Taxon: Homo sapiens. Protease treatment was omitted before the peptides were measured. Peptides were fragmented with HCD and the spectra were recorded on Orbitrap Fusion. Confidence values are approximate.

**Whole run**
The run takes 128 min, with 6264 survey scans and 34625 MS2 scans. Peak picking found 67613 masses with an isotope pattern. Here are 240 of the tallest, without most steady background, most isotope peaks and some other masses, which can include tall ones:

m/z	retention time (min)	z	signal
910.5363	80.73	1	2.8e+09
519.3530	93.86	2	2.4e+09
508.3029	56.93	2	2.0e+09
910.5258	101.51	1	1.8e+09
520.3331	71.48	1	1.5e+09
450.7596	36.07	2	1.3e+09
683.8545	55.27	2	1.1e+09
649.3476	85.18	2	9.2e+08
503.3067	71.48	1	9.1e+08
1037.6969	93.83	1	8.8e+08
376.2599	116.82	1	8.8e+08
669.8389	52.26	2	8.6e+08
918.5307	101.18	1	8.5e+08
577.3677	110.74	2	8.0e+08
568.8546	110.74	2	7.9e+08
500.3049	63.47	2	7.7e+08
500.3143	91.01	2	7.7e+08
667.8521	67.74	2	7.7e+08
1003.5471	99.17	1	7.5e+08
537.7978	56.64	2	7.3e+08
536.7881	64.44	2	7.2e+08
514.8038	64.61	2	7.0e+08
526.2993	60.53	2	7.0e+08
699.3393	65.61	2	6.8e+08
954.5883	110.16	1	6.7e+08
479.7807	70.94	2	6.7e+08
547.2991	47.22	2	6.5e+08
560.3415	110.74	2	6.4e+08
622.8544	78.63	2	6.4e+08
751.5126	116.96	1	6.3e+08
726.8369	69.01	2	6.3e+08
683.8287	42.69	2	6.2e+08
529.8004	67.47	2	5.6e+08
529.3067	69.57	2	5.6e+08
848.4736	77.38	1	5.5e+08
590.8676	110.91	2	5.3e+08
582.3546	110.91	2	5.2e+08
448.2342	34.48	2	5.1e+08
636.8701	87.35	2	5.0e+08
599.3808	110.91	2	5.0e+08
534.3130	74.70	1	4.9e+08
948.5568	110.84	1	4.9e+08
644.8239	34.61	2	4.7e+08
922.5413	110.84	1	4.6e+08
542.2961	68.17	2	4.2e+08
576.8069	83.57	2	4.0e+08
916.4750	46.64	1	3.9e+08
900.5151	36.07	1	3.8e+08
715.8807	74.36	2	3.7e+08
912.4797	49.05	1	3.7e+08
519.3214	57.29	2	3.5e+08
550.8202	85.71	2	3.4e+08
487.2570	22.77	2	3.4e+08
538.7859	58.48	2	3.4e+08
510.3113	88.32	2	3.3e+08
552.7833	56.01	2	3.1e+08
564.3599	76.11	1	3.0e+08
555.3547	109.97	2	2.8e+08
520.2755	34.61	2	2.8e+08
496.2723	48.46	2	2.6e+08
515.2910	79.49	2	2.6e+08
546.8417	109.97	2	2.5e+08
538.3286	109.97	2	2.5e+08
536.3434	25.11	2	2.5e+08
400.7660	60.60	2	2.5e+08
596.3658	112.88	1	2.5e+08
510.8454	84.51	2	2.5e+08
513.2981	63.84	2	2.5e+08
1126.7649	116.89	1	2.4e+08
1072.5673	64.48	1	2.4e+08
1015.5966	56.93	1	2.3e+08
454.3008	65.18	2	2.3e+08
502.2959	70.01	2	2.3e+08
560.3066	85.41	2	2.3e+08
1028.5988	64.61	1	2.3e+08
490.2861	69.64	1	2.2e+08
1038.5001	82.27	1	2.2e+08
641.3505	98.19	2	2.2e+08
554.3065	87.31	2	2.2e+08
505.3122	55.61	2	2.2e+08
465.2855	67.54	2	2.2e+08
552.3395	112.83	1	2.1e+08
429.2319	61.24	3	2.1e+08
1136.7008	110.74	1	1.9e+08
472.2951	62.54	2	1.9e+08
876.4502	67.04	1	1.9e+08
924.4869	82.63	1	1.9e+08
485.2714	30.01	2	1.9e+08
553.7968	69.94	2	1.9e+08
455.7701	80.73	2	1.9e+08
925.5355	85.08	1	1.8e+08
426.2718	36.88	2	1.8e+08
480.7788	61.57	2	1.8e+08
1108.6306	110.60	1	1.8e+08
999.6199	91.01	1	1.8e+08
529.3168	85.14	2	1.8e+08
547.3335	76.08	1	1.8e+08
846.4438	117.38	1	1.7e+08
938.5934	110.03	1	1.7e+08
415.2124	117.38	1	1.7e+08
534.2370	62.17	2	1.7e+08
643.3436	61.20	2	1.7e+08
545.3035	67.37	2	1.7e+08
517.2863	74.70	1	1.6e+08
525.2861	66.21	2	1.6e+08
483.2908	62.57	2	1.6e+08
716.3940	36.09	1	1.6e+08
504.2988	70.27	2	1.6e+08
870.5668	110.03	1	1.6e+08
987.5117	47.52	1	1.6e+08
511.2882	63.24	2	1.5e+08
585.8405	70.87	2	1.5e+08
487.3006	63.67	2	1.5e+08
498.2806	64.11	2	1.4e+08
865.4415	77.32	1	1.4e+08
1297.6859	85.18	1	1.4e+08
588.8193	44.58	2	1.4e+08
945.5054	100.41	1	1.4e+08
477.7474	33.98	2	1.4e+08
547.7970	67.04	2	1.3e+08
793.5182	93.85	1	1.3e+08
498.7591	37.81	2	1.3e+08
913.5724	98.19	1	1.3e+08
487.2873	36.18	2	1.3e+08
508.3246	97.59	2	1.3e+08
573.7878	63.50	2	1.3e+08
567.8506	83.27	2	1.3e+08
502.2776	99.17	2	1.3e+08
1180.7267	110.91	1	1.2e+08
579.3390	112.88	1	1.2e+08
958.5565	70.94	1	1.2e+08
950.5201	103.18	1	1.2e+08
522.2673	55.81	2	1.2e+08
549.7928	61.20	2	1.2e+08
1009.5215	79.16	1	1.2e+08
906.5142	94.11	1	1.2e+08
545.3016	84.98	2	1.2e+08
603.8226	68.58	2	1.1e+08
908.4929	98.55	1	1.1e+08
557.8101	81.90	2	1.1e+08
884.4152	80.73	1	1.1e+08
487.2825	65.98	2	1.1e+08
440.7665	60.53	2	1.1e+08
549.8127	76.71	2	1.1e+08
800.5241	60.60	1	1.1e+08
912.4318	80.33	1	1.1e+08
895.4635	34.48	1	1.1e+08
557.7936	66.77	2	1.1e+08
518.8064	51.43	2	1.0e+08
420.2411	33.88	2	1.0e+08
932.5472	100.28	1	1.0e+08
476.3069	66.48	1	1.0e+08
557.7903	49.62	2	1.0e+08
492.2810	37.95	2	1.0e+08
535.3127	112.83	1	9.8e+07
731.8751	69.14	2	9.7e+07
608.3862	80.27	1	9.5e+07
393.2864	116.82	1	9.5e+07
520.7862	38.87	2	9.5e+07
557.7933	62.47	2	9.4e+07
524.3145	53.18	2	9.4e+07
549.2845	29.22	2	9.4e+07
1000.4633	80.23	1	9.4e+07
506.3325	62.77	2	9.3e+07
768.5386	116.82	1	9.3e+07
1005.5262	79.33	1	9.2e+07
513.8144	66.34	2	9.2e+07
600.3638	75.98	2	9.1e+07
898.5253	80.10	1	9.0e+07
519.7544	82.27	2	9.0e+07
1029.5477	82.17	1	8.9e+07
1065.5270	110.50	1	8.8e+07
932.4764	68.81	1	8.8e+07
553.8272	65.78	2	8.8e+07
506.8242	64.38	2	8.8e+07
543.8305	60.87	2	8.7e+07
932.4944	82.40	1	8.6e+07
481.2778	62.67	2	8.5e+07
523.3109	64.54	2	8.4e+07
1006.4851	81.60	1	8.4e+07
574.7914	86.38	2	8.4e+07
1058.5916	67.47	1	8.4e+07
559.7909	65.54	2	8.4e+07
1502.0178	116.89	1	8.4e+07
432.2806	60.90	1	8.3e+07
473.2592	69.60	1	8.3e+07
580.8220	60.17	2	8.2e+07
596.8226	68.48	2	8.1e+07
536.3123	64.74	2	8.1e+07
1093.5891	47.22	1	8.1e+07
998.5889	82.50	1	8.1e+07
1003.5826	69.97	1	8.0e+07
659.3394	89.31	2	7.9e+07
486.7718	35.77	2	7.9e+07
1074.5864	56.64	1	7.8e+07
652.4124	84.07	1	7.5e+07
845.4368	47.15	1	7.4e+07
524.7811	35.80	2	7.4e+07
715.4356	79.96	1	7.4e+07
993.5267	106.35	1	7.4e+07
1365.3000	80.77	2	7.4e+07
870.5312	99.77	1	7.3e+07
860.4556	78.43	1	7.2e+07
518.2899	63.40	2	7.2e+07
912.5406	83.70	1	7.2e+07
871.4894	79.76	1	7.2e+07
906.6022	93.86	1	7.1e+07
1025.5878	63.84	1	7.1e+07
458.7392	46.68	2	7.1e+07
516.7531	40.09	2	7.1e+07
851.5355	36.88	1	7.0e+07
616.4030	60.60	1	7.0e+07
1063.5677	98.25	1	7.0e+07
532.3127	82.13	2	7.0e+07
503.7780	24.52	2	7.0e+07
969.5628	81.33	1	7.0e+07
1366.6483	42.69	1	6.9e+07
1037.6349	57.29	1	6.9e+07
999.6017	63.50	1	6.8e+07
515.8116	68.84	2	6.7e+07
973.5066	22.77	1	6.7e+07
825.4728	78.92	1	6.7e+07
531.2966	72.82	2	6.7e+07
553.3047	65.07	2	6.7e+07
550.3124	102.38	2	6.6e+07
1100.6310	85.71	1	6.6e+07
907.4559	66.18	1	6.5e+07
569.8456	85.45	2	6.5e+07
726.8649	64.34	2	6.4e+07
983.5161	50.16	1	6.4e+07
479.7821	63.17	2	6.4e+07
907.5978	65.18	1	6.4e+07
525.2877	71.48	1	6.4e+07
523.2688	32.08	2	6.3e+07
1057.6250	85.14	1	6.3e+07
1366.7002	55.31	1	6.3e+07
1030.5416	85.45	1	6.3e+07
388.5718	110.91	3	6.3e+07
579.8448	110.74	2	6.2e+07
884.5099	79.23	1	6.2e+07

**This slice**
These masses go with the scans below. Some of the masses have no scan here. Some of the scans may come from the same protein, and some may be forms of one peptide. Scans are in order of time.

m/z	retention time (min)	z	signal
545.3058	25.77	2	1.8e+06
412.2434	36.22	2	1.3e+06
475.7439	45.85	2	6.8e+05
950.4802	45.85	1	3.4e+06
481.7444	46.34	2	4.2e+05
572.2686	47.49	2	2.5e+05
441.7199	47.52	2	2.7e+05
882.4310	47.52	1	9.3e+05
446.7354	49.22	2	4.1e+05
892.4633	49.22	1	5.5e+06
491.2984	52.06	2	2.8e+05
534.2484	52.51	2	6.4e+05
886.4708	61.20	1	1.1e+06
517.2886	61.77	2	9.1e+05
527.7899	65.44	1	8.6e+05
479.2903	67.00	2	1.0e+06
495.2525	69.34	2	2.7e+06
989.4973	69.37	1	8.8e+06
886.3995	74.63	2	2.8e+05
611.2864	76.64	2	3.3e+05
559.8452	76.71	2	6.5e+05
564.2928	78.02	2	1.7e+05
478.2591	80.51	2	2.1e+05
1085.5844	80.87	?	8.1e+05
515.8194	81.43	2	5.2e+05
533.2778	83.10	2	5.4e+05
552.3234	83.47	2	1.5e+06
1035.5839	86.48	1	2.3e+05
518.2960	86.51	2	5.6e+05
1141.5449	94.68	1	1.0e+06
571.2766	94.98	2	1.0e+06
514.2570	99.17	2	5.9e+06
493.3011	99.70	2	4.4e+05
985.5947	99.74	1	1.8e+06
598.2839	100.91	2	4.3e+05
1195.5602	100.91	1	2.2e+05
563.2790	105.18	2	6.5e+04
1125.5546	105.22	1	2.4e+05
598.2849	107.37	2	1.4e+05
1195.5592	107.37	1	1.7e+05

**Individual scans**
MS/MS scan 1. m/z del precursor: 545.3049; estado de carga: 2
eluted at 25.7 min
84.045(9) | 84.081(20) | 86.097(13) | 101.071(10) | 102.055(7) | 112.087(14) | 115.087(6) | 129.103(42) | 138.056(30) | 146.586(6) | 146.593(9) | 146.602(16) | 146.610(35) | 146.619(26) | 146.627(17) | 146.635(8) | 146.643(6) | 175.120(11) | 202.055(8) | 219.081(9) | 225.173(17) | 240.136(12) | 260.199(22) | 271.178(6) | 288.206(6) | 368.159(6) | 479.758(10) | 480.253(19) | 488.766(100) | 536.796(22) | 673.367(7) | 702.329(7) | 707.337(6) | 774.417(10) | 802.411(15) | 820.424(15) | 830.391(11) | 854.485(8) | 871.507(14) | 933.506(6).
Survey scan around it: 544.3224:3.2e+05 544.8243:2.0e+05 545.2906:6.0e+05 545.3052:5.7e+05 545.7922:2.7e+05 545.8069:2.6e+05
Assignments: nothing assigned
Best hit: no reliable match

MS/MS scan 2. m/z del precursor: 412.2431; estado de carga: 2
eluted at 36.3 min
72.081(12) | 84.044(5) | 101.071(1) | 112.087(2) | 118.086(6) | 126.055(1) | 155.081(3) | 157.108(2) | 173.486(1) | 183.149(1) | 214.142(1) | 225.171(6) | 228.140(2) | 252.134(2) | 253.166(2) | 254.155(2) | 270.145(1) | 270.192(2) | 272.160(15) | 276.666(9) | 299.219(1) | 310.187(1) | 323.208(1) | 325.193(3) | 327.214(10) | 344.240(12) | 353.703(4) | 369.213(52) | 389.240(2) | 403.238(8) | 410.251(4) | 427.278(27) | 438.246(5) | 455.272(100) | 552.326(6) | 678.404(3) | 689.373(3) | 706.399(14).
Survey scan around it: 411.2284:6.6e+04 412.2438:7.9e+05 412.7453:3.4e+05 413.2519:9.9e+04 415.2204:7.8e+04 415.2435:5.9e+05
Assignments:
b(4) 455.272
y(4) 369.213
a(4) 427.278
y(3) 272.160
b(7) 706.399
immonium V 72.081
b(3) 327.214
b(5)++ 276.666
p-H2O++ 403.238
b(5) 552.326
y(1) 118.086
immonium Q-NH3 84.044
b(4)-NH3 438.246
b(7)++ 353.703
int. PG 155.081
b(6)++ 325.193
a(7) 678.404
b(7)-NH3 689.373
b(2) 270.192
b(4)++ 228.140
immonium R-NH3 112.087
int. PPG 252.134
b(2)-NH3 253.166
immonium Q 101.071
a(3) 299.219
b(3)-NH3 310.187
Best hit: RLGQPPGV
Probability correct: 0.99

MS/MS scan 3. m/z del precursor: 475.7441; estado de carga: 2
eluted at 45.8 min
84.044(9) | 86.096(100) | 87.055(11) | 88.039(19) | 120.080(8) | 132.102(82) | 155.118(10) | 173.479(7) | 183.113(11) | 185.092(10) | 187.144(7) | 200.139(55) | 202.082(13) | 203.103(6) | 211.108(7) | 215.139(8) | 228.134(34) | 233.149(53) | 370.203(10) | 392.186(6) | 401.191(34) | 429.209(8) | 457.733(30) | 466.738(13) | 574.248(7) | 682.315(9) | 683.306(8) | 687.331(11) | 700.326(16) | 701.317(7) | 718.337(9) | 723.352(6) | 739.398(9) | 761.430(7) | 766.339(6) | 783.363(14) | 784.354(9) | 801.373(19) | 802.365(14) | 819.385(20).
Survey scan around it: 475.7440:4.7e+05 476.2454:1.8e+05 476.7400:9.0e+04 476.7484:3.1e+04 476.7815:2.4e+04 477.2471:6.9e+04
Assignments:
immonium L/I 86.096
y(1) 132.102
a(2) 200.139
y(2) 233.149
b(2) 228.134
b(8) 819.385
b(8)-H2O 801.373
b(7)-H2O 700.326
b(8)-NH3 802.365
p-H2O++ 466.738
int. NS 202.082
a(1) 87.055
int. TT-H2O 185.092
b(7) 718.337
b(4) 429.209
y(2)-H2O 215.139
b(7)-NH3 701.317
b(2)-NH3 211.108
y(7) 723.352
int. TT 203.103
Best hit: NLNSSTTTL
Probability correct: 0.99

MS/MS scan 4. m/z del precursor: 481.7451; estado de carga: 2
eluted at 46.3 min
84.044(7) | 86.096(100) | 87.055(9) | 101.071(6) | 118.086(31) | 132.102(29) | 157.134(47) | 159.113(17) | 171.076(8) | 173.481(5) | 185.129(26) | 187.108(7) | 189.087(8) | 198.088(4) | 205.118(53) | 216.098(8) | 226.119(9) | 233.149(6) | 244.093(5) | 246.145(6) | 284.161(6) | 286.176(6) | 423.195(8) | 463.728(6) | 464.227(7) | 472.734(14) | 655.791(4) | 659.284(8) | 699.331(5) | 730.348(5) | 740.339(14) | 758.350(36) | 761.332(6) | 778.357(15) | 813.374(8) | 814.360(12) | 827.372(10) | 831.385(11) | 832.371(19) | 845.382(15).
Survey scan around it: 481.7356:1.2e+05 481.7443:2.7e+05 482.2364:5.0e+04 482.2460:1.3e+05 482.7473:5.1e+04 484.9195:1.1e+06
Assignments:
immonium L/I 86.096
a(2) 157.134
y(1) 132.102
b(2) 185.129
y(7) 778.357
p-H2O++ 472.734
b(8)-NH3 814.360
b(8) 831.385
immonium N 87.055
int. NT 216.098
b(8)-H2O 813.374
int. TS 189.087
int. TS-H2O 171.076
immonium E-H2O 84.044
y(2) 246.145
b(3) 286.176
y(7)-NH3 761.332
b(7)-H2O 699.331
int. EN 244.093
int. NT-H2O 198.088
Best hit: ALTSENTNL
Probability correct: 0.80
Alternative assignments: none of these - 0.20

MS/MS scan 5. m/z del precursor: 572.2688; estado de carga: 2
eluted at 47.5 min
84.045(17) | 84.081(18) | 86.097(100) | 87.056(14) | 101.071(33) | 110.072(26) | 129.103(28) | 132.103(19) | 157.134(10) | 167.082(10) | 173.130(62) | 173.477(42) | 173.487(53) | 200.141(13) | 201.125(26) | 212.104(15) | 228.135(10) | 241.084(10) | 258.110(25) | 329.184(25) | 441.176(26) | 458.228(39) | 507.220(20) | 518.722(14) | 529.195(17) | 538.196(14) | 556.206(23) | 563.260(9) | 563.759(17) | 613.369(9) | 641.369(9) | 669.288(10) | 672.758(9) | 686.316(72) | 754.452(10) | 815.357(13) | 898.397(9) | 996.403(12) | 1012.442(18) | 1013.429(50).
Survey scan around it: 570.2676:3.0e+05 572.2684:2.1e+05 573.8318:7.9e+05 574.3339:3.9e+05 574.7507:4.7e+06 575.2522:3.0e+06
Assignments:
immonium L/I 86.097
y(6) 686.316
a(2) 173.130
b(4) 458.228
immonium Q 101.071
int. PNND 441.176
b(2) 201.125
b(3) 329.184
int. QE 258.110
y(1) 132.103
b(9) 1012.442
immonium E-H2O 84.045
p-NH3++ 563.759
int. PN 212.104
immonium N 87.056
y(7) 815.357
y(6)-NH3 669.288
y(2)-H2O 228.135
b(8) 898.397
Best hit: SLQEPNNDNL
Probability correct: 0.99

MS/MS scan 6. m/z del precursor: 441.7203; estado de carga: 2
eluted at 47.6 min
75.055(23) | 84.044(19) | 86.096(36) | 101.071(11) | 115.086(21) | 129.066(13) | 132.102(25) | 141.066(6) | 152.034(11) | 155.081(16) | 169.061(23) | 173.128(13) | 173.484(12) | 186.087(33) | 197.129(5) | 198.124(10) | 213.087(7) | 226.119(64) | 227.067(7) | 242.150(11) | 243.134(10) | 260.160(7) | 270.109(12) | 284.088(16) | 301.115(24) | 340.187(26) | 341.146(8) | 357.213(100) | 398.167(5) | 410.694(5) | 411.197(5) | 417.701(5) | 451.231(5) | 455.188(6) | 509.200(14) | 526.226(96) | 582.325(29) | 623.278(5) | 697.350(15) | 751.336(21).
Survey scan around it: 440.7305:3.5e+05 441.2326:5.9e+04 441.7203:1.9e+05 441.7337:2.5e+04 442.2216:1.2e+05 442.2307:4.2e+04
Assignments:
y(3) 357.213
b(6) 526.226
int. PQ 226.119
immonium L/I 86.096
b(2) 186.087
y(6) 582.325
y(3)-NH3 340.187
y(1) 132.102
b(3) 301.115
b(2)-NH3 169.061
b(8) 751.336
immonium Q-NH3 84.044
int. PG 155.081
b(3)-NH3 284.088
y(7) 697.350
b(6)-NH3 509.200
int. GA 129.066
int. DPG 270.109
y(2)-H2O 242.150
immonium Q 101.071
y(2)-NH3 243.134
int. PQ-CO 198.124
int. QDP 341.146
int. DP 213.087
y(2) 260.160
b(5) 455.188
int. PGAPQ 451.231
b(7) 623.278
b(4) 398.167
Best hit: GQDPGAPQL
Probability correct: 0.99

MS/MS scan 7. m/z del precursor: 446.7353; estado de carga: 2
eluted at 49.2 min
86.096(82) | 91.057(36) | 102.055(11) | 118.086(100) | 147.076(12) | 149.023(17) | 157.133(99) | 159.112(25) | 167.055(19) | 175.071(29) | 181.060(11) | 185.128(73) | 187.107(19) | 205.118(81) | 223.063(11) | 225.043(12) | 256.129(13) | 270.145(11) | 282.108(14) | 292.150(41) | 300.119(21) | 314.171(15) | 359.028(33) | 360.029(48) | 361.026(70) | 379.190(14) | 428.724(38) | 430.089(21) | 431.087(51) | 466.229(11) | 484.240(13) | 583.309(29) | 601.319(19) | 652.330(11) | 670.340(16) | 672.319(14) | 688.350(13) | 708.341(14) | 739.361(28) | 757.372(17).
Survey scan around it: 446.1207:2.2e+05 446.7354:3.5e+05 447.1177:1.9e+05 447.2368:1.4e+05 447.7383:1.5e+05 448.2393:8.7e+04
Assignments:
y(1) 118.086
a(2) 157.133
immonium L/I 86.096
y(2) 205.118
b(2) 185.128
y(3) 292.150
b(6)-H2O 583.309
int. SS 175.071
y(2)-H2O 187.107
b(6) 601.319
b(8)-H2O 757.372
b(7)-H2O 670.340
b(3) 314.171
y(7) 708.341
b(5)-H2O 484.240
b(7) 688.350
int. SS-CO 147.076
immonium E 102.055
Best hit: ALESTVSSV
Probability correct: 0.99

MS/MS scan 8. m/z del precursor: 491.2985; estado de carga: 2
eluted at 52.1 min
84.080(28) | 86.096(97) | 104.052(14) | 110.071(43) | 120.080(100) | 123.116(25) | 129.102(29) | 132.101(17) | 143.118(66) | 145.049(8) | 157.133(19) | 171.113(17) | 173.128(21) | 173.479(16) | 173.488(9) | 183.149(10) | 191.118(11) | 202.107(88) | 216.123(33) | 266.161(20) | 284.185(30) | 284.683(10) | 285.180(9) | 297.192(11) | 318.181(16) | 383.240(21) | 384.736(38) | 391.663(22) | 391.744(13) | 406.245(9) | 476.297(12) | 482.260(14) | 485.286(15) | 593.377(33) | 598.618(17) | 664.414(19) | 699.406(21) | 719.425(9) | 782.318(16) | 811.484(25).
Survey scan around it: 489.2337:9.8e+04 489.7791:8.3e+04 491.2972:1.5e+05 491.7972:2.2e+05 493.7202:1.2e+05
Assignments:
immonium F 120.080
immonium L/I 86.096
a(2) 143.118
immonium H 110.071
y(5) 593.377
immonium K-NH3 84.080
y(7) 811.484
y(3) 383.240
int. HK 266.161
y(6) 664.414
b(2) 171.113
b(3) 318.181
int. PIHK 476.297
y(5)++ 297.192
y(7)++ 406.245
Best hit: GLFAPIHKV
Probability correct: 0.99

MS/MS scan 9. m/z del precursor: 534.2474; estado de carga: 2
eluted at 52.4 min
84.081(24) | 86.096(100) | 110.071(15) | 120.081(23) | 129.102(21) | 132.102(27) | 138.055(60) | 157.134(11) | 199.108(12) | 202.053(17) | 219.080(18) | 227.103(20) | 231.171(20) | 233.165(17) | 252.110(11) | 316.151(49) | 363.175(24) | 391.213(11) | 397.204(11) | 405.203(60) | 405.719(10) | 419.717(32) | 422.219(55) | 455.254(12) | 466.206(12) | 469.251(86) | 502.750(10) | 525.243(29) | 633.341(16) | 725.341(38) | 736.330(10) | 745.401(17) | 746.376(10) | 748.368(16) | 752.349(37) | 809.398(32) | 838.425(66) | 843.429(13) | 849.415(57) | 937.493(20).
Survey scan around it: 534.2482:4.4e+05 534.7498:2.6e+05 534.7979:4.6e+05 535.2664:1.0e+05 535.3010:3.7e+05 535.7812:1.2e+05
Assignments:
b(7) 849.415
y(3) 316.151
b(6) 752.349
p-H2O++ 525.243
immonium K-NH3 84.081
immonium F 120.081
Best hit: KMPFTM(+15.99)PEA
Probability correct: 0.60
Alternative assignments: KM(+15.99)PFTMPEA - 0.15; none of these - 0.25
The fragments leave the site open.
Probably mixed in: KMHNVDIVL/2 at m/z 534.80, with y(1) 132.102, y(2) 231.171, b(3) 397.204, b(6) 725.341, b(7) 838.425, b(8) 937.493

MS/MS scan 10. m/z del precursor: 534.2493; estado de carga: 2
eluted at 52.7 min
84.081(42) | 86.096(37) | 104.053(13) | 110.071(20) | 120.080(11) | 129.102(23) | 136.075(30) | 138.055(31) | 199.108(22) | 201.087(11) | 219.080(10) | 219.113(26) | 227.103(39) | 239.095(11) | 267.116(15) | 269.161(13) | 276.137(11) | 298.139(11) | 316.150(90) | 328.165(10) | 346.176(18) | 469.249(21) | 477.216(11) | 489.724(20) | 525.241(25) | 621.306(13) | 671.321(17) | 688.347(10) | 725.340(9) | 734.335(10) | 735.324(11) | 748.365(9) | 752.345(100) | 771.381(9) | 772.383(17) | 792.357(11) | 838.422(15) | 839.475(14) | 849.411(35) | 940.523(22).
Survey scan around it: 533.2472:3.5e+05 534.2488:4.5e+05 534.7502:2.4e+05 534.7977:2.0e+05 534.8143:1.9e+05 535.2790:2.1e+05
Assignments:
b(6) 752.345
y(3) 316.150
immonium K-NH3 84.081
int. PE 227.103
p-H2O++ 525.241
int. PE-CO 199.108
b(8)++ 489.724
int. PFT 346.176
immonium M 104.053
b(5) 621.306
immonium F 120.080
b(2) 276.137
int. PFTM 477.216
b(6)-NH3 735.324
y(7) 792.357
y(2)-H2O 201.087
y(3)-H2O 298.139
b(6)-CH4SO 688.347
b(6)-H2O 734.335
int. PFT-H2O 328.165
Best hit: KM(+15.99)PFTMPEA
Probability correct: 0.99

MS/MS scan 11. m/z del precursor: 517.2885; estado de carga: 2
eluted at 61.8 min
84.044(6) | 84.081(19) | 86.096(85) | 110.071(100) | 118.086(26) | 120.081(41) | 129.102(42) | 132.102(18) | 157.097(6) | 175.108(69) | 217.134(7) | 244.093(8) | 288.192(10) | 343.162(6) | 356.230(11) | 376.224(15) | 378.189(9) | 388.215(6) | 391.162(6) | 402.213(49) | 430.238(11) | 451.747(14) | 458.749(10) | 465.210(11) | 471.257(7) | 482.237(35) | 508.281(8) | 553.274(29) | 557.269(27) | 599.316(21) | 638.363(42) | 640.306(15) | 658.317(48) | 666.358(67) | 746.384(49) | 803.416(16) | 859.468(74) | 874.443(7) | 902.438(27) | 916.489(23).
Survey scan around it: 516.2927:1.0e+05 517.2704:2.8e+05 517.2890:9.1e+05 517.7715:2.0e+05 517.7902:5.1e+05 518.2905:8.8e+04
Assignments:
immonium L/I 86.096
b(7) 859.468
y(2) 175.108
b(6) 746.384
immonium F 120.081
y(1) 118.086
b(8) 916.489
b(5) 599.316
immonium K-NH3 84.081
b(7)++ 430.238
b(3) 356.230
y(3) 288.192
b(8)++ 458.749
int. DQ 244.093
p-H2O++ 508.281
b(4) 471.257
int. QVD 343.162
immonium Q-NH3 84.044
y(2)-H2O 157.097
int. DQF 391.162
Best hit: KQVDQFLGV
Probability correct: 0.99
Probably mixed in: RVGEDTPFL/2 at m/z 517.27, with y(1) 132.102, y(3) 376.224, b(5) 557.269, b(6) 658.317, b(8) 902.438

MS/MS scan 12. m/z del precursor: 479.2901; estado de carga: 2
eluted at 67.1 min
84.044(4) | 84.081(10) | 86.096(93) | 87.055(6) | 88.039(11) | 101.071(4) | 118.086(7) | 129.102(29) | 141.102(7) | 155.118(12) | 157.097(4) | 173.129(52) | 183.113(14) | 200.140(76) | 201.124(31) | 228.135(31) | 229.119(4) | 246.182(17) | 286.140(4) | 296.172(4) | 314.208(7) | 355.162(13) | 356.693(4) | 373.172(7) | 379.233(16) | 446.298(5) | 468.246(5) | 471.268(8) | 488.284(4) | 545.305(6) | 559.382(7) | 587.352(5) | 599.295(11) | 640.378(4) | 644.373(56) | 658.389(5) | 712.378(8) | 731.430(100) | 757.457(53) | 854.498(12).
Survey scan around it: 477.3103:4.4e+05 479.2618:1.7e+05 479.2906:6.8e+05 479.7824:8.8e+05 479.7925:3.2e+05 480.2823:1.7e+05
Assignments:
immonium L/I 86.096
y(6) 644.373
y(7) 757.457
a(2) 173.129
b(2) 201.124
int. GV-CO 129.102
y(7)++ 379.233
b(2)-H2O 183.113
immonium D 88.039
b(3) 314.208
y(1) 118.086
y(5) 587.352
y(4) 488.284
int. GV 157.097
Best hit: SLIGVRVDV
Probability correct: 0.99

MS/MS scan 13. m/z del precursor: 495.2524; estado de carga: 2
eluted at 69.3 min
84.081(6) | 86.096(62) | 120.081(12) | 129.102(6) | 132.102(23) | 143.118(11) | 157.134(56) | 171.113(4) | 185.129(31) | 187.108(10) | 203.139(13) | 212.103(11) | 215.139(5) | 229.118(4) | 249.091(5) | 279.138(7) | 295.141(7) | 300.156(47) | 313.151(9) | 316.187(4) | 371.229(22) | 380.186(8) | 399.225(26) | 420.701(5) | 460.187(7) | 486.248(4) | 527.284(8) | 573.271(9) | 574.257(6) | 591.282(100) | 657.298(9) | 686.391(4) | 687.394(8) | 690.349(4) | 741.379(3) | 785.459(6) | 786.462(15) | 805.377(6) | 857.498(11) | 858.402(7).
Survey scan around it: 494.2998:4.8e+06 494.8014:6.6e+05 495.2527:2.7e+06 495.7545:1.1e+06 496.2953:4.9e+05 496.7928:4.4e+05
Assignments:
y(5) 591.282
immonium L/I 86.096
a(2) 157.134
b(3) 300.156
b(2) 185.129
b(4) 399.225
y(1) 132.102
a(4) 371.229
int. PN 212.103
int. PNT 313.151
y(5)-H2O 573.271
y(5)-CH4SO 527.284
y(3) 380.186
int. PNT-H2O 295.141
y(2) 279.138
int. PNTM(+15.99) 460.187
b(8) 858.402
y(7) 805.377
y(5)-NH3 574.257
int. TM(+15.99) 249.091
y(2)-CH4SO 215.139
y(3)-CH4SO 316.187
y(6) 690.349
int. LD 229.118
p-H2O++ 486.248
y(7)-CH4SO 741.379
Best hit: ALDVPNTM(+15.99)L
Probability correct: 0.99

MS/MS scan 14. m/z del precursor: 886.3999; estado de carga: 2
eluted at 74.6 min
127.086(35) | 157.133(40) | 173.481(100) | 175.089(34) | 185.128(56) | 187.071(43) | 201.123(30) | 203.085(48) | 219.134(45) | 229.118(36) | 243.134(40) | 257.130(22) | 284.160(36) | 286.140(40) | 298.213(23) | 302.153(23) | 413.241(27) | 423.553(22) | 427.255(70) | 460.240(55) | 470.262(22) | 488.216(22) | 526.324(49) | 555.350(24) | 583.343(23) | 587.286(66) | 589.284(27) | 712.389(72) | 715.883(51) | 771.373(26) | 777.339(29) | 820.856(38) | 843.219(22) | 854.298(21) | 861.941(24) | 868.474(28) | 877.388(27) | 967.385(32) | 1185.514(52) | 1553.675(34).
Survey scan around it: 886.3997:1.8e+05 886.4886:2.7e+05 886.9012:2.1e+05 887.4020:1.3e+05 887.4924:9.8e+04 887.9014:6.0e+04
Assignments:
y(2) 219.134
b(3) 286.140
b(2) 229.118
b(14) 1553.675
a(2) 201.123
y(6) 771.373
Best hit: LDGDLTSDPSYFQNVT
Probability correct: 0.25
Alternative assignments: none of these - 0.75

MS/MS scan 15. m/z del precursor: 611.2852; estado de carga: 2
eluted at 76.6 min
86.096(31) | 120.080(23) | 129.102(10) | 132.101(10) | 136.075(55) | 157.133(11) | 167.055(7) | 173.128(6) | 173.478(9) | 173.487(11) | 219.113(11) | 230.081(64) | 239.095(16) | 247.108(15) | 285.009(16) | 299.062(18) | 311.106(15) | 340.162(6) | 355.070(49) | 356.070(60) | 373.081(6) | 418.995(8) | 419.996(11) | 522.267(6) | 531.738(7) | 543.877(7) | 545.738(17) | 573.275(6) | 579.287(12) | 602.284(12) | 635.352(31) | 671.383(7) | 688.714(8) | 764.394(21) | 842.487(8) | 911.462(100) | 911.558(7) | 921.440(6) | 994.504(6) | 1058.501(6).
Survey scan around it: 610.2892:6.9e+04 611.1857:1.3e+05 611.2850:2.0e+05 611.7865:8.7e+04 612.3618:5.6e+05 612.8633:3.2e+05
Assignments:
y(7) 911.462
immonium Y 136.075
immonium L/I 86.096
y(5) 635.352
immonium F 120.080
y(6) 764.394
b(8)++ 545.738
b(2)-CH4SO 247.108
b(2) 311.106
p-H2O++ 602.284
p-CH4SO++ 579.287
y(1) 132.101
y(8) 1058.501
y(8)-CH4SO 994.504
Best hit: YM(+15.99)FEAREFL
Probability correct: 0.99

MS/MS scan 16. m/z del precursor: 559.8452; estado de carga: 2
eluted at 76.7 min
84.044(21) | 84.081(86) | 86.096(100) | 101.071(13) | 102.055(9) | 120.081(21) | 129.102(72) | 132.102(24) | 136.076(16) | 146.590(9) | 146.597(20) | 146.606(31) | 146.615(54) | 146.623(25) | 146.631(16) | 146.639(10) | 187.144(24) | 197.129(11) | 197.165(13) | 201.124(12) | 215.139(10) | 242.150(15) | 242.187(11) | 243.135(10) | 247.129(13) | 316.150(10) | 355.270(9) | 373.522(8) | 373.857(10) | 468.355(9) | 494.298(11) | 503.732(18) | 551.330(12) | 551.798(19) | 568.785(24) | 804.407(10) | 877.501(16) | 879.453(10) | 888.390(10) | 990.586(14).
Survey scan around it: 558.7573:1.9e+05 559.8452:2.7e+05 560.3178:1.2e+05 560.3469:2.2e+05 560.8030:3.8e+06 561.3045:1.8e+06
Assignments:
immonium L/I 86.096
immonium K-NH3 84.081
y(1) 132.102
immonium E-H2O 84.044
immonium F 120.081
y(7) 877.501
y(8) 990.586
y(2) 247.129
p-NH3++ 551.330
b(2) 242.187
b(8)++ 494.298
immonium E 102.055
b(3) 355.270
int. LIKI 468.355
Best hit: KLIKIFEDI
Probability correct: 0.99

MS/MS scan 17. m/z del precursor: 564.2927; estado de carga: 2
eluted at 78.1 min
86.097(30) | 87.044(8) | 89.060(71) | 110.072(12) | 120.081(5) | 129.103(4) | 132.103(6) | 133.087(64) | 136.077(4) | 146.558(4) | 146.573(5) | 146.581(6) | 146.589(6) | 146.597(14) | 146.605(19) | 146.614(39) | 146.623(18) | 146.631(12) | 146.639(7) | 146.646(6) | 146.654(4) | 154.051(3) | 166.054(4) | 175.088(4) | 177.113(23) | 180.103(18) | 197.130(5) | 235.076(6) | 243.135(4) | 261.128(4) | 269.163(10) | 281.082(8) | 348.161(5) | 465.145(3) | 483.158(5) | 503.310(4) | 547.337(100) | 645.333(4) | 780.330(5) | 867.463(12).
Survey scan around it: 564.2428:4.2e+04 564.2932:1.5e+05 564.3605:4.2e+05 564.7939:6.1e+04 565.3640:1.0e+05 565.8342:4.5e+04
Assignments:
immonium L/I 86.097
y(7) 867.463
immonium H 110.072
y(2) 269.163
y(1) 132.103
b(2)-CH4SO 197.130
b(2) 261.128
Best hit: IM(+15.99)EILNEHL
Probability correct: 0.35
Alternative assignments: LM(+15.99)ADLEGLHL - 0.25; none of these - 0.40
Another sequence also explains some of the peaks.

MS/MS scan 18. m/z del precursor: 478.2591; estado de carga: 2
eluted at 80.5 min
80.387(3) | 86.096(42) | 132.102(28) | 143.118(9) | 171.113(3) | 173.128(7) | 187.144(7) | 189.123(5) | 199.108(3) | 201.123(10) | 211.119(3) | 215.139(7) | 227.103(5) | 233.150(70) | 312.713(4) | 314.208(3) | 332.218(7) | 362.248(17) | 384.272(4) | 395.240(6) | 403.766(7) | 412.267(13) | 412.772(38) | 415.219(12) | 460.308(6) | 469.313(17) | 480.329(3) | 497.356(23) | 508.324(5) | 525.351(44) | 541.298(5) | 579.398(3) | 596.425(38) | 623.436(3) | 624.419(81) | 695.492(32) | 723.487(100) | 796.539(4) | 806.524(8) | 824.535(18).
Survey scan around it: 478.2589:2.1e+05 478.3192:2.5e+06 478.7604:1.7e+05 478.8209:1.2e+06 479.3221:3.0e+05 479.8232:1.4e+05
Assignments:
immonium L/I 86.096
y(1) 132.102
y(4) 415.219
a(2) 143.118
y(2) 189.123
b(6) 541.298
b(2) 171.113
Best hit: GLLEGAPEGI
Probability correct: 0.85
Alternative assignments: none of these - 0.15
Probably mixed in: RALALVVTL/2 at m/z 478.32, with y(2) 233.150, y(3) 332.218, b(4) 412.267, b(5) 525.351, b(6) 624.419, b(7) 723.487, b(8) 824.535

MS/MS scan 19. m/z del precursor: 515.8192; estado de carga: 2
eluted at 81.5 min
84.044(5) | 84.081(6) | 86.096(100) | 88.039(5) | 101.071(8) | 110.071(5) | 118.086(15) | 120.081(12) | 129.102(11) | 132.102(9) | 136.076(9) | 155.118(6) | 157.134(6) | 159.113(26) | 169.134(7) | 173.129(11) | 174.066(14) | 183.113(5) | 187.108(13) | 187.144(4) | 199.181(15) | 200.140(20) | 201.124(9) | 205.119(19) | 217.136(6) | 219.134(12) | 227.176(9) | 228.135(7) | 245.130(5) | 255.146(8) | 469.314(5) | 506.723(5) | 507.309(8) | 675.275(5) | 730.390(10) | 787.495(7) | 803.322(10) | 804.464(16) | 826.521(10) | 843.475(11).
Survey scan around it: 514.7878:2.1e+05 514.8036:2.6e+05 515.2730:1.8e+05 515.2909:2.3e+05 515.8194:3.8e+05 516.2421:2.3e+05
Assignments:
immonium L/I 86.096
y(2) 205.119
y(7) 804.464
y(1) 118.086
a(2) 199.181
y(2)-H2O 187.108
immonium F 120.081
int. LS-CO 173.129
b(7) 826.521
b(2) 227.176
int. LS 201.124
p-NH3++ 507.309
int. PF-CO 217.136
immonium K-NH3 84.081
int. LS-H2O 183.113
int. PF 245.130
b(4) 469.314
Best hit: LLKNPFLSV
Probability correct: 0.99

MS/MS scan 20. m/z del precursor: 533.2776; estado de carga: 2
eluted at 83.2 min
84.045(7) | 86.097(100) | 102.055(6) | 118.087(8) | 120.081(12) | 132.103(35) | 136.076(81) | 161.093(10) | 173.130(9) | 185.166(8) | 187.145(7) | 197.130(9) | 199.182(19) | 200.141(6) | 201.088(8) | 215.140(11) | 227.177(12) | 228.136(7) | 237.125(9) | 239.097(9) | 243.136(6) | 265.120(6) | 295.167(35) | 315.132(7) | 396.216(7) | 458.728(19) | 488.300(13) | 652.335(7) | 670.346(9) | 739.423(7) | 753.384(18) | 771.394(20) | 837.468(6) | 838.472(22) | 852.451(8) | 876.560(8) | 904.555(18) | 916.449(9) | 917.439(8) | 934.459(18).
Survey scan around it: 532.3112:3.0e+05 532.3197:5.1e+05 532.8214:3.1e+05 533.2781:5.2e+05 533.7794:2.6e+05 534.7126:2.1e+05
Assignments:
immonium L/I 86.097
immonium Y 136.076
y(2) 295.167
y(1) 132.103
b(7) 771.394
b(7)-H2O 753.384
b(8) 934.459
a(2) 215.140
b(6) 670.346
int. TY-CO 237.125
b(8)-H2O 916.449
b(8)-NH3 917.439
immonium E-H2O 84.045
b(6)-H2O 652.335
y(3) 396.216
int. TY 265.120
b(2) 243.136
immonium E 102.055
Best hit: LEQDLATYI
Probability correct: 0.75
Alternative assignments: none of these - 0.25

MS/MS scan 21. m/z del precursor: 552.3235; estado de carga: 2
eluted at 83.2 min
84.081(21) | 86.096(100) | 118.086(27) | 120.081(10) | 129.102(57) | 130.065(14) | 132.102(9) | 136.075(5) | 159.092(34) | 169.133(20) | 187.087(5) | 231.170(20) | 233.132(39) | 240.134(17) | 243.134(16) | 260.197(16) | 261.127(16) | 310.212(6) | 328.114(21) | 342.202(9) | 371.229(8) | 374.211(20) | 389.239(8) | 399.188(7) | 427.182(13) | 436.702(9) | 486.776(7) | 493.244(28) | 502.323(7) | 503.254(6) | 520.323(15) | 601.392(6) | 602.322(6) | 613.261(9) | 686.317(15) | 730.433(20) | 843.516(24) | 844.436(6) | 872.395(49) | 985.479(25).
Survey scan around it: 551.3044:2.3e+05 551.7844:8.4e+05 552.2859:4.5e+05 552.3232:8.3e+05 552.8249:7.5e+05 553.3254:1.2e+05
Assignments:
immonium L/I 86.096
a(2) 233.132
y(7) 843.516
immonium K-NH3 84.081
b(3) 374.211
y(6) 730.433
b(2) 261.127
y(2) 260.197
p-CH4SO++ 520.323
int. IEV 342.202
y(1) 132.102
y(3) 389.239
y(3)-H2O 371.229
b(8)++ 486.776
y(4) 502.323
b(3)-CH4SO 310.212
y(5) 601.392
b(4) 503.254
b(5) 602.322
Best hit: M(+15.99)LIEVIEKL
Probability correct: 0.99

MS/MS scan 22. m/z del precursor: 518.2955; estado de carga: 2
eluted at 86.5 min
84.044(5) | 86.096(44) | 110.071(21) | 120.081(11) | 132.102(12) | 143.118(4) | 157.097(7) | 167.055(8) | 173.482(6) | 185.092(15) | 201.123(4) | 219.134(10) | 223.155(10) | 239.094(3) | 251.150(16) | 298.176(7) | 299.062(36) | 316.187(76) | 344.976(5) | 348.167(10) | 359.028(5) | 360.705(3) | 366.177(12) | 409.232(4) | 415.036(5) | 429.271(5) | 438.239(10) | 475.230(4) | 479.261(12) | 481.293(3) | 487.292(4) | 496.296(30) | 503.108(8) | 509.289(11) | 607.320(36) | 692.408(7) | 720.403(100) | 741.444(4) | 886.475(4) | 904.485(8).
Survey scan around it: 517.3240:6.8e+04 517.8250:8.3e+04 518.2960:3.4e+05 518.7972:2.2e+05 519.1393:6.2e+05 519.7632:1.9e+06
Assignments:
b(6) 720.403
y(3) 316.187
immonium L/I 86.096
b(5) 607.320
immonium H 110.071
b(2) 251.150
int. PS 185.092
y(1) 132.102
b(3) 366.177
b(4) 479.261
p-H2O++ 509.289
a(2) 223.155
y(2) 219.134
b(3)-H2O 348.167
b(8) 904.485
y(3)-H2O 298.176
int. PS-CO 157.097
a(6) 692.408
immonium Q-NH3 84.044
y(4) 429.271
b(7)++ 409.232
y(2)-H2O 201.123
b(8)-H2O 886.475
b(6)++ 360.705
Best hit: HLDLQLPSL
Probability correct: 0.99

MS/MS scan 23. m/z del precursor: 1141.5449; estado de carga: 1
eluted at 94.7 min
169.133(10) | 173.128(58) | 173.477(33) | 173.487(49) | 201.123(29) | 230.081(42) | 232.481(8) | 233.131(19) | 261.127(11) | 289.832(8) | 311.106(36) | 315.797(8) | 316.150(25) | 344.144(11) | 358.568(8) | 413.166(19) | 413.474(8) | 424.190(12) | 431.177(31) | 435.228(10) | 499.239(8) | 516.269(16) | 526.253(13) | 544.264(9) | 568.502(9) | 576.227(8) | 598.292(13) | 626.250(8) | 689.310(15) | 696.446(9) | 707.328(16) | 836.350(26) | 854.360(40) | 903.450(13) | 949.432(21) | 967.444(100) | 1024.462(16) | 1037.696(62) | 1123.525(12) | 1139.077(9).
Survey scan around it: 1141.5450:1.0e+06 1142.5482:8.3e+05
Assignments:
b(8) 967.444
a(2) 173.128
b(7) 854.360
int. YM(+15.99) 311.106
b(4) 431.177
b(2) 201.123
b(7)-H2O 836.350
b(3) 316.150
b(8)-H2O 949.432
int. M(+15.99)I-CO 233.131
a(5) 516.269
b(6) 707.328
b(9) 1024.462
b(6)-H2O 689.310
y(5) 598.292
b(5)-H2O 526.253
b(8)-CH4SO 903.450
p-H2O 1123.525
int. IYM(+15.99) 424.190
int. LDD 344.144
int. M(+15.99)I 261.127
y(4) 435.228
b(5) 544.264
Best hit: SLDDIYM(+15.99)IGV
Probability correct: 0.99

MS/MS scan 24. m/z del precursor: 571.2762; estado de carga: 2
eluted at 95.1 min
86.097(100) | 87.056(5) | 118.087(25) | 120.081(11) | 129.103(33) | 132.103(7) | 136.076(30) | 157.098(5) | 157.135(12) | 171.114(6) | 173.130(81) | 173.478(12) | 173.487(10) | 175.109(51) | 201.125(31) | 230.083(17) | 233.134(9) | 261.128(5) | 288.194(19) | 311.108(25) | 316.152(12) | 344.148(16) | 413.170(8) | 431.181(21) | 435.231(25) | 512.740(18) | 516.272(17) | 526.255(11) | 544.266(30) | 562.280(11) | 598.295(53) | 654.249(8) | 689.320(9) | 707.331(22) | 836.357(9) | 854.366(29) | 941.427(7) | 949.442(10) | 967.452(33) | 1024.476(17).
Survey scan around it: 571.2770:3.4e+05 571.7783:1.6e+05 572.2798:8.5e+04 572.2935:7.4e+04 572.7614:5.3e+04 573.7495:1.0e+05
The same neutral mass as scan 23, at another charge and at about the same time. Shared peaks include scan 23's b(4), b(5), b(6), b(7), b(8), b(9), y(4) and y(5).
Assignments:
immonium L/I 86.097
a(2) 173.130
y(5) 598.295
y(2) 175.109
b(8) 967.452
b(2) 201.125
b(5) 544.266
immonium Y 136.076
b(7) 854.366
int. YM(+15.99) 311.108
y(4) 435.231
y(1) 118.087
b(6) 707.331
b(4) 431.181
y(3) 288.194
a(5) 516.272
b(9) 1024.476
int. LDD 344.148
b(3) 316.152
b(5)-H2O 526.255
p-H2O++ 562.280
b(8)-H2O 949.442
int. M(+15.99)I-CO 233.134
b(7)-H2O 836.357
b(6)-H2O 689.320
b(4)-H2O 413.170
y(8) 941.427
int. IG 171.114
y(2)-H2O 157.098
int. M(+15.99)I 261.128
Best hit: SLDDIYM(+15.99)IGV
Probability correct: 0.99

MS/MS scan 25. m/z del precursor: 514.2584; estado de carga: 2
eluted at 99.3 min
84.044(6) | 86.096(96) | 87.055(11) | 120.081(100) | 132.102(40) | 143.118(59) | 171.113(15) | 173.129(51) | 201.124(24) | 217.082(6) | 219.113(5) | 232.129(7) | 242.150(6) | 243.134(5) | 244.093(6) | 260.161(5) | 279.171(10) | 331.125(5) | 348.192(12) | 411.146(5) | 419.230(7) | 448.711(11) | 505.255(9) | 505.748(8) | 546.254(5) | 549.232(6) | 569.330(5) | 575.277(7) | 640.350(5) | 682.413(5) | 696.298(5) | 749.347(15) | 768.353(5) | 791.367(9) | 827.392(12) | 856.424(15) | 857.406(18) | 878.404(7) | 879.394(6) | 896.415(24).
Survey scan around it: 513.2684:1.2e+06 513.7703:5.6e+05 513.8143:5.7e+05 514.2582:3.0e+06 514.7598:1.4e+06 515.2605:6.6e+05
Assignments:
immonium F 120.081
immonium L/I 86.096
a(2) 173.129
y(1) 132.102
b(8) 896.415
b(2) 201.124
b(7) 749.347
b(3) 348.192
y(7) 827.392
immonium N 87.055
y(2) 279.171
p-H2O++ 505.255
p-NH3++ 505.748
b(4) 419.230
b(8)-H2O 878.404
int. EN 244.093
int. SE 217.082
immonium E-H2O 84.044
b(8)-NH3 879.394
int. SEN 331.125
int. FA 219.113
Best hit: SLFASENFL
Probability correct: 0.98

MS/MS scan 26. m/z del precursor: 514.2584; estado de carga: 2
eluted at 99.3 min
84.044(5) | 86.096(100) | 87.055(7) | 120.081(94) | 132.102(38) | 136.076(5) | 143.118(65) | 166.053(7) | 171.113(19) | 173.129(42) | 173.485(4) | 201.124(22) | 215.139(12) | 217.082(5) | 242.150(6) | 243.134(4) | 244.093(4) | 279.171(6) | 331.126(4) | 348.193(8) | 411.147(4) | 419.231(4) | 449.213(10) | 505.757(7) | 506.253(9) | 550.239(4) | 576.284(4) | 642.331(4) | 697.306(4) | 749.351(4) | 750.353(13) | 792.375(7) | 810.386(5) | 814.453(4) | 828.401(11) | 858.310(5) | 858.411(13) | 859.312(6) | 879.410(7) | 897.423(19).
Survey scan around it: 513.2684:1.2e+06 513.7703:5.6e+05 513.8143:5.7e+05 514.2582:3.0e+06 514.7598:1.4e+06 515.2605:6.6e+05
The same precursor as scan 25 and at about the same time. The peaks in common include that scan's b(2), b(3), b(4), b(7), y(1) and y(2).
Assignments:
immonium L/I 86.096
immonium F 120.081
a(2) 173.129
y(1) 132.102
b(2) 201.124
b(3) 348.193
immonium N 87.055
y(2) 279.171
immonium E-H2O 84.044
int. SE 217.082
int. EN 244.093
b(7) 749.351
int. SEN 331.126
b(4) 419.231
Best hit: SLFASENFL
Probability correct: 0.95

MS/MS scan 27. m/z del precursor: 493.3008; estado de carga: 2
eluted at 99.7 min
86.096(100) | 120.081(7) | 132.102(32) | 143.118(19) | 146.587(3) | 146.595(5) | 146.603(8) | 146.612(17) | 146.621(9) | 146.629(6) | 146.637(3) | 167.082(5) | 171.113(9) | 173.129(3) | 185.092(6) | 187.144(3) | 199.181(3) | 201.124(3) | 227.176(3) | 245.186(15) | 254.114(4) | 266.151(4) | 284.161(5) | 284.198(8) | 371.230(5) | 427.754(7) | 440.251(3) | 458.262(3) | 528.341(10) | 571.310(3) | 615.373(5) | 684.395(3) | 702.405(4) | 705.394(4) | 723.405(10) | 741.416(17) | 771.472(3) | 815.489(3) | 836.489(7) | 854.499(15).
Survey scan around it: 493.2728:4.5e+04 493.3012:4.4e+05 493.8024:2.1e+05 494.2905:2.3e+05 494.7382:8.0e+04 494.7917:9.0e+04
Assignments:
immonium L/I 86.096
y(1) 132.102
a(2) 143.118
b(8) 741.416
b(9) 854.499
y(2) 245.186
y(5) 528.341
b(8)-H2O 723.405
b(2) 171.113
b(3) 284.198
b(9)-H2O 836.489
int. SP 185.092
int. SP-H2O 167.082
y(6) 615.373
int. PSV 284.161
b(4) 371.230
int. PSV-H2O 266.151
y(7) 702.405
y(7)-H2O 684.395
y(8) 815.489
b(5)-H2O 440.251
b(5) 458.262
int. LS 201.124
int. LS-CO 173.129
y(2)-H2O 227.176
Best hit: GLLSSPSVLL
Probability correct: 0.99

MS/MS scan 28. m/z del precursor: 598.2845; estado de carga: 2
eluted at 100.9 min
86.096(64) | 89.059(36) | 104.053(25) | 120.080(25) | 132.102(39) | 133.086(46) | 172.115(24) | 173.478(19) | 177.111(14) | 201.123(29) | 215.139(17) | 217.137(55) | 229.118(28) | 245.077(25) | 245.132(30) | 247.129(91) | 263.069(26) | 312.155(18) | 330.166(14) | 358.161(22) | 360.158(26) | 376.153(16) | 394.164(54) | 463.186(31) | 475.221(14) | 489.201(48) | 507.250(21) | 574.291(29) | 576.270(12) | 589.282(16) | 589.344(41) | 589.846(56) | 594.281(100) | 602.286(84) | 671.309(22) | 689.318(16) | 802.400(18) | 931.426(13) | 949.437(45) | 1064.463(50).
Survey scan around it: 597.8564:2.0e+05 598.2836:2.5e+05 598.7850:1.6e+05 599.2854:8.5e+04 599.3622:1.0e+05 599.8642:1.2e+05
Assignments:
y(5) 594.281
y(2) 247.129
b(5) 602.286
immonium L/I 86.096
a(2) 217.137
y(3) 394.164
b(9) 1064.463
b(4) 489.201
b(8) 949.437
y(1) 132.102
int. SLM(+15.99)D 463.186
b(2) 245.132
a(5) 574.291
int. IS 201.123
y(2)-H2O 229.118
b(3) 360.158
int. M(+15.99)D 263.069
immonium M 104.053
int. DE 245.077
int. LDE 358.161
b(6)-H2O 671.309
y(4) 507.250
b(7) 802.400
y(3)-H2O 376.153
p-H2O++ 589.282
b(6) 689.318
y(3)-CH4SO 330.166
b(8)-H2O 931.426
y(5)-H2O 576.270
Best hit: MLDEISLM(+15.99)DL
Probability correct: 0.99

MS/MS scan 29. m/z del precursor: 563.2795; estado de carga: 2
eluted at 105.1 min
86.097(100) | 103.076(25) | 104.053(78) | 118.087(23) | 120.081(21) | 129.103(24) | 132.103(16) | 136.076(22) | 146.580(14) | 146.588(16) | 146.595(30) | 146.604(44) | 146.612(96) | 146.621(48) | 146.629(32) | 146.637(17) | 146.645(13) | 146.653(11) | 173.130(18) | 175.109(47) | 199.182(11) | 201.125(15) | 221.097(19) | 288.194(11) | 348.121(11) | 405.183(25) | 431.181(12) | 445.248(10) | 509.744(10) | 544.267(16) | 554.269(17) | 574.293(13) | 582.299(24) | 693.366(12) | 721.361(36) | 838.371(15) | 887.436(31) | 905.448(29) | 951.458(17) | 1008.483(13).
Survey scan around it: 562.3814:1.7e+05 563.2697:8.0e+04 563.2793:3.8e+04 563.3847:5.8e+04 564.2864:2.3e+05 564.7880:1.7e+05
Against scan 23, this peptide measures about 15.99 Da lighter. Recurring here: scan 23's b(2), b(4) and b(5). Moved by the same mass: that scan's b(7) to 838.371, b(8) to 951.458, b(9) to 1008.483, y(5) to 582.299.
Assignments:
immonium L/I 86.097
immonium M 104.053
y(2) 175.109
y(5) 582.299
y(1) 118.087
immonium Y 136.076
a(2) 173.130
b(8) 951.458
b(5) 544.267
b(7) 838.371
b(2) 201.125
b(9) 1008.483
b(4) 431.181
y(3) 288.194
Best hit: SLDDIYMIGV
Probability correct: 0.99

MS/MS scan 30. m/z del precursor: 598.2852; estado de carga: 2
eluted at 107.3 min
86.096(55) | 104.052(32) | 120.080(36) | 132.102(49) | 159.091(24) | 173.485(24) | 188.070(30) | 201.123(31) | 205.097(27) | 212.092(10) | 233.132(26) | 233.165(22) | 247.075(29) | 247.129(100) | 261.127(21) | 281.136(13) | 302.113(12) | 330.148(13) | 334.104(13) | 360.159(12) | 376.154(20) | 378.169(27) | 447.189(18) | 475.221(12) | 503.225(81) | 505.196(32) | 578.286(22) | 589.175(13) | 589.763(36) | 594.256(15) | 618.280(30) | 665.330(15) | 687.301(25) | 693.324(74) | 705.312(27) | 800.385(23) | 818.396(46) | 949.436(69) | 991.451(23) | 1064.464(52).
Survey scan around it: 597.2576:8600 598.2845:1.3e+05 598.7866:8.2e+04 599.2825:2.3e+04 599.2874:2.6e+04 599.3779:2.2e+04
Same precursor as scan 28, but 6 min later. A modification may sit on another residue here, which would move the fragments between the two sites. Recurring here: that scan's b(8), b(9), y(1) and y(2).
Assignments:
y(2) 247.129
b(8) 949.436
immonium L/I 86.096
b(9) 1064.464
y(1) 132.102
b(7) 818.396
immonium M 104.052
b(4) 505.196
int. IS 201.123
b(5) 618.280
int. MD 247.075
y(3) 378.169
b(6) 705.312
a(2) 233.132
b(6)-H2O 687.301
b(7)-H2O 800.385
y(5) 578.286
b(2) 261.127
b(3) 376.154
int. SLMD 447.189
y(3)-H2O 360.159
Best hit: M(+15.99)LDEISLMDL
Probability correct: 0.99

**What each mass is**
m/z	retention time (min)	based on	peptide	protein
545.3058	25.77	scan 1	not assigned	-
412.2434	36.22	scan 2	RLGQPPGV	PPP6R1
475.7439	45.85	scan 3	NLNSSTTTL	MT-ND2
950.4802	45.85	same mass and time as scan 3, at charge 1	NLNSSTTTL	MT-ND2
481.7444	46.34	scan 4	ALTSENTNL (uncertain)	UACA, if the peptide is right
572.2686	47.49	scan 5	SLQEPNNDNL	ALPK1
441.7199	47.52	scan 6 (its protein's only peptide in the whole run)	GQDPGAPQL	GPATCH4 (rests on one peptide)
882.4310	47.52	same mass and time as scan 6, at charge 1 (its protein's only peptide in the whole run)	GQDPGAPQL	GPATCH4 (rests on one peptide)
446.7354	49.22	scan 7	ALESTVSSV	PPP6R1
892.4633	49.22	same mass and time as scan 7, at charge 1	ALESTVSSV	PPP6R1
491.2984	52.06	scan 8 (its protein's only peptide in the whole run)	GLFAPIHKV	CLIP2 (rests on one peptide)
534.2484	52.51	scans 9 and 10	KM(+15.99)PFTMPEA	ZC3H7A
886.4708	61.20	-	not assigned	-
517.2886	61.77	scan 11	KQVDQFLGV	TG
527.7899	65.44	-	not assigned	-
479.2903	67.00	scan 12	SLIGVRVDV	NFE2L1
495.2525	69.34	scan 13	ALDVPNTM(+15.99)L	PPP6R1
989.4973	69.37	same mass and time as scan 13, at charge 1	ALDVPNTM(+15.99)L	PPP6R1
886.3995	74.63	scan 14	LDGDLTSDPSYFQNVT (only a guess)	-
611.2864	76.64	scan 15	YM(+15.99)FEAREFL	SND1
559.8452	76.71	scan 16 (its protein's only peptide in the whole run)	KLIKIFEDI	IFI16 (rests on one peptide)
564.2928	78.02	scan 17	IM(+15.99)EILNEHL (only a guess)	-
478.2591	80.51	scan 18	GLLEGAPEGI	ALPK1
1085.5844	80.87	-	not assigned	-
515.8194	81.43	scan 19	LLKNPFLSV	YME1L1
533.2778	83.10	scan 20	LEQDLATYI (uncertain)	-
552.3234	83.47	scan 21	M(+15.99)LIEVIEKL	AP3B1
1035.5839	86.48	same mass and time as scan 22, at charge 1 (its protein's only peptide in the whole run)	HLDLQLPSL	ZC3HC1 (rests on one peptide)
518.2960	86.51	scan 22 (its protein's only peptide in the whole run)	HLDLQLPSL	ZC3HC1 (rests on one peptide)
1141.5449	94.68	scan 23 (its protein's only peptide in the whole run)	SLDDIYM(+15.99)IGV	LIPH (rests on one peptide)
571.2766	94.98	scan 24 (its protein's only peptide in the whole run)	SLDDIYM(+15.99)IGV	LIPH (rests on one peptide)
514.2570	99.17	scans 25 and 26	SLFASENFL	ZC3H7A
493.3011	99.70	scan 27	GLLSSPSVLL	TG
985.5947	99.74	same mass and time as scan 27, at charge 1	GLLSSPSVLL	TG
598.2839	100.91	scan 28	MLDEISLM(+15.99)DL	NFE2L1
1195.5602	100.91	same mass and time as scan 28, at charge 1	MLDEISLM(+15.99)DL	NFE2L1
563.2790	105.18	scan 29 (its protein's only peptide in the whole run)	SLDDIYMIGV	LIPH (rests on one peptide)
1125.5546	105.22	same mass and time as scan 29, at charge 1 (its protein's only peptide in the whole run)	SLDDIYMIGV	LIPH (rests on one peptide)
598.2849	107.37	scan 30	M(+15.99)LDEISLMDL	NFE2L1
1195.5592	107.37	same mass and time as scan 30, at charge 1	M(+15.99)LDEISLMDL	NFE2L1

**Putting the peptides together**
- Scans 2, 7 and 13: 3 peptides of Serine/threonine-protein phosphatase 6 regulatory subunit 1 (PPP6R1, Q9UPN7). These scans cover residues 306-314, 379-387 and 655-662 of its 881 residues.
- Scans 5 and 18: 2 peptides of Alpha-protein kinase 1 (ALPK1, Q96QP1). These scans cover residues 649-658 and 689-698 of its 1244 residues.
- Scans 10, 25 and 26: 2 peptides of Zinc finger CCCH domain-containing protein 7A (ZC3H7A, Q8IWR0). These scans cover residues 265-273 and 397-405 of its 971 residues. Scan 9 may belong here too.
- Scans 11 and 27: 2 peptides of Thyroglobulin (TG, P01266). These scans cover residues 1750-1759 and 2223-2231 of its 2768 residues.
- Scans 12, 28 and 30: 2 peptides of Endoplasmic reticulum membrane sensor NFE2L1 (NFE2L1, Q14494). These scans cover residues 20-28 and 446-455 of its 772 residues.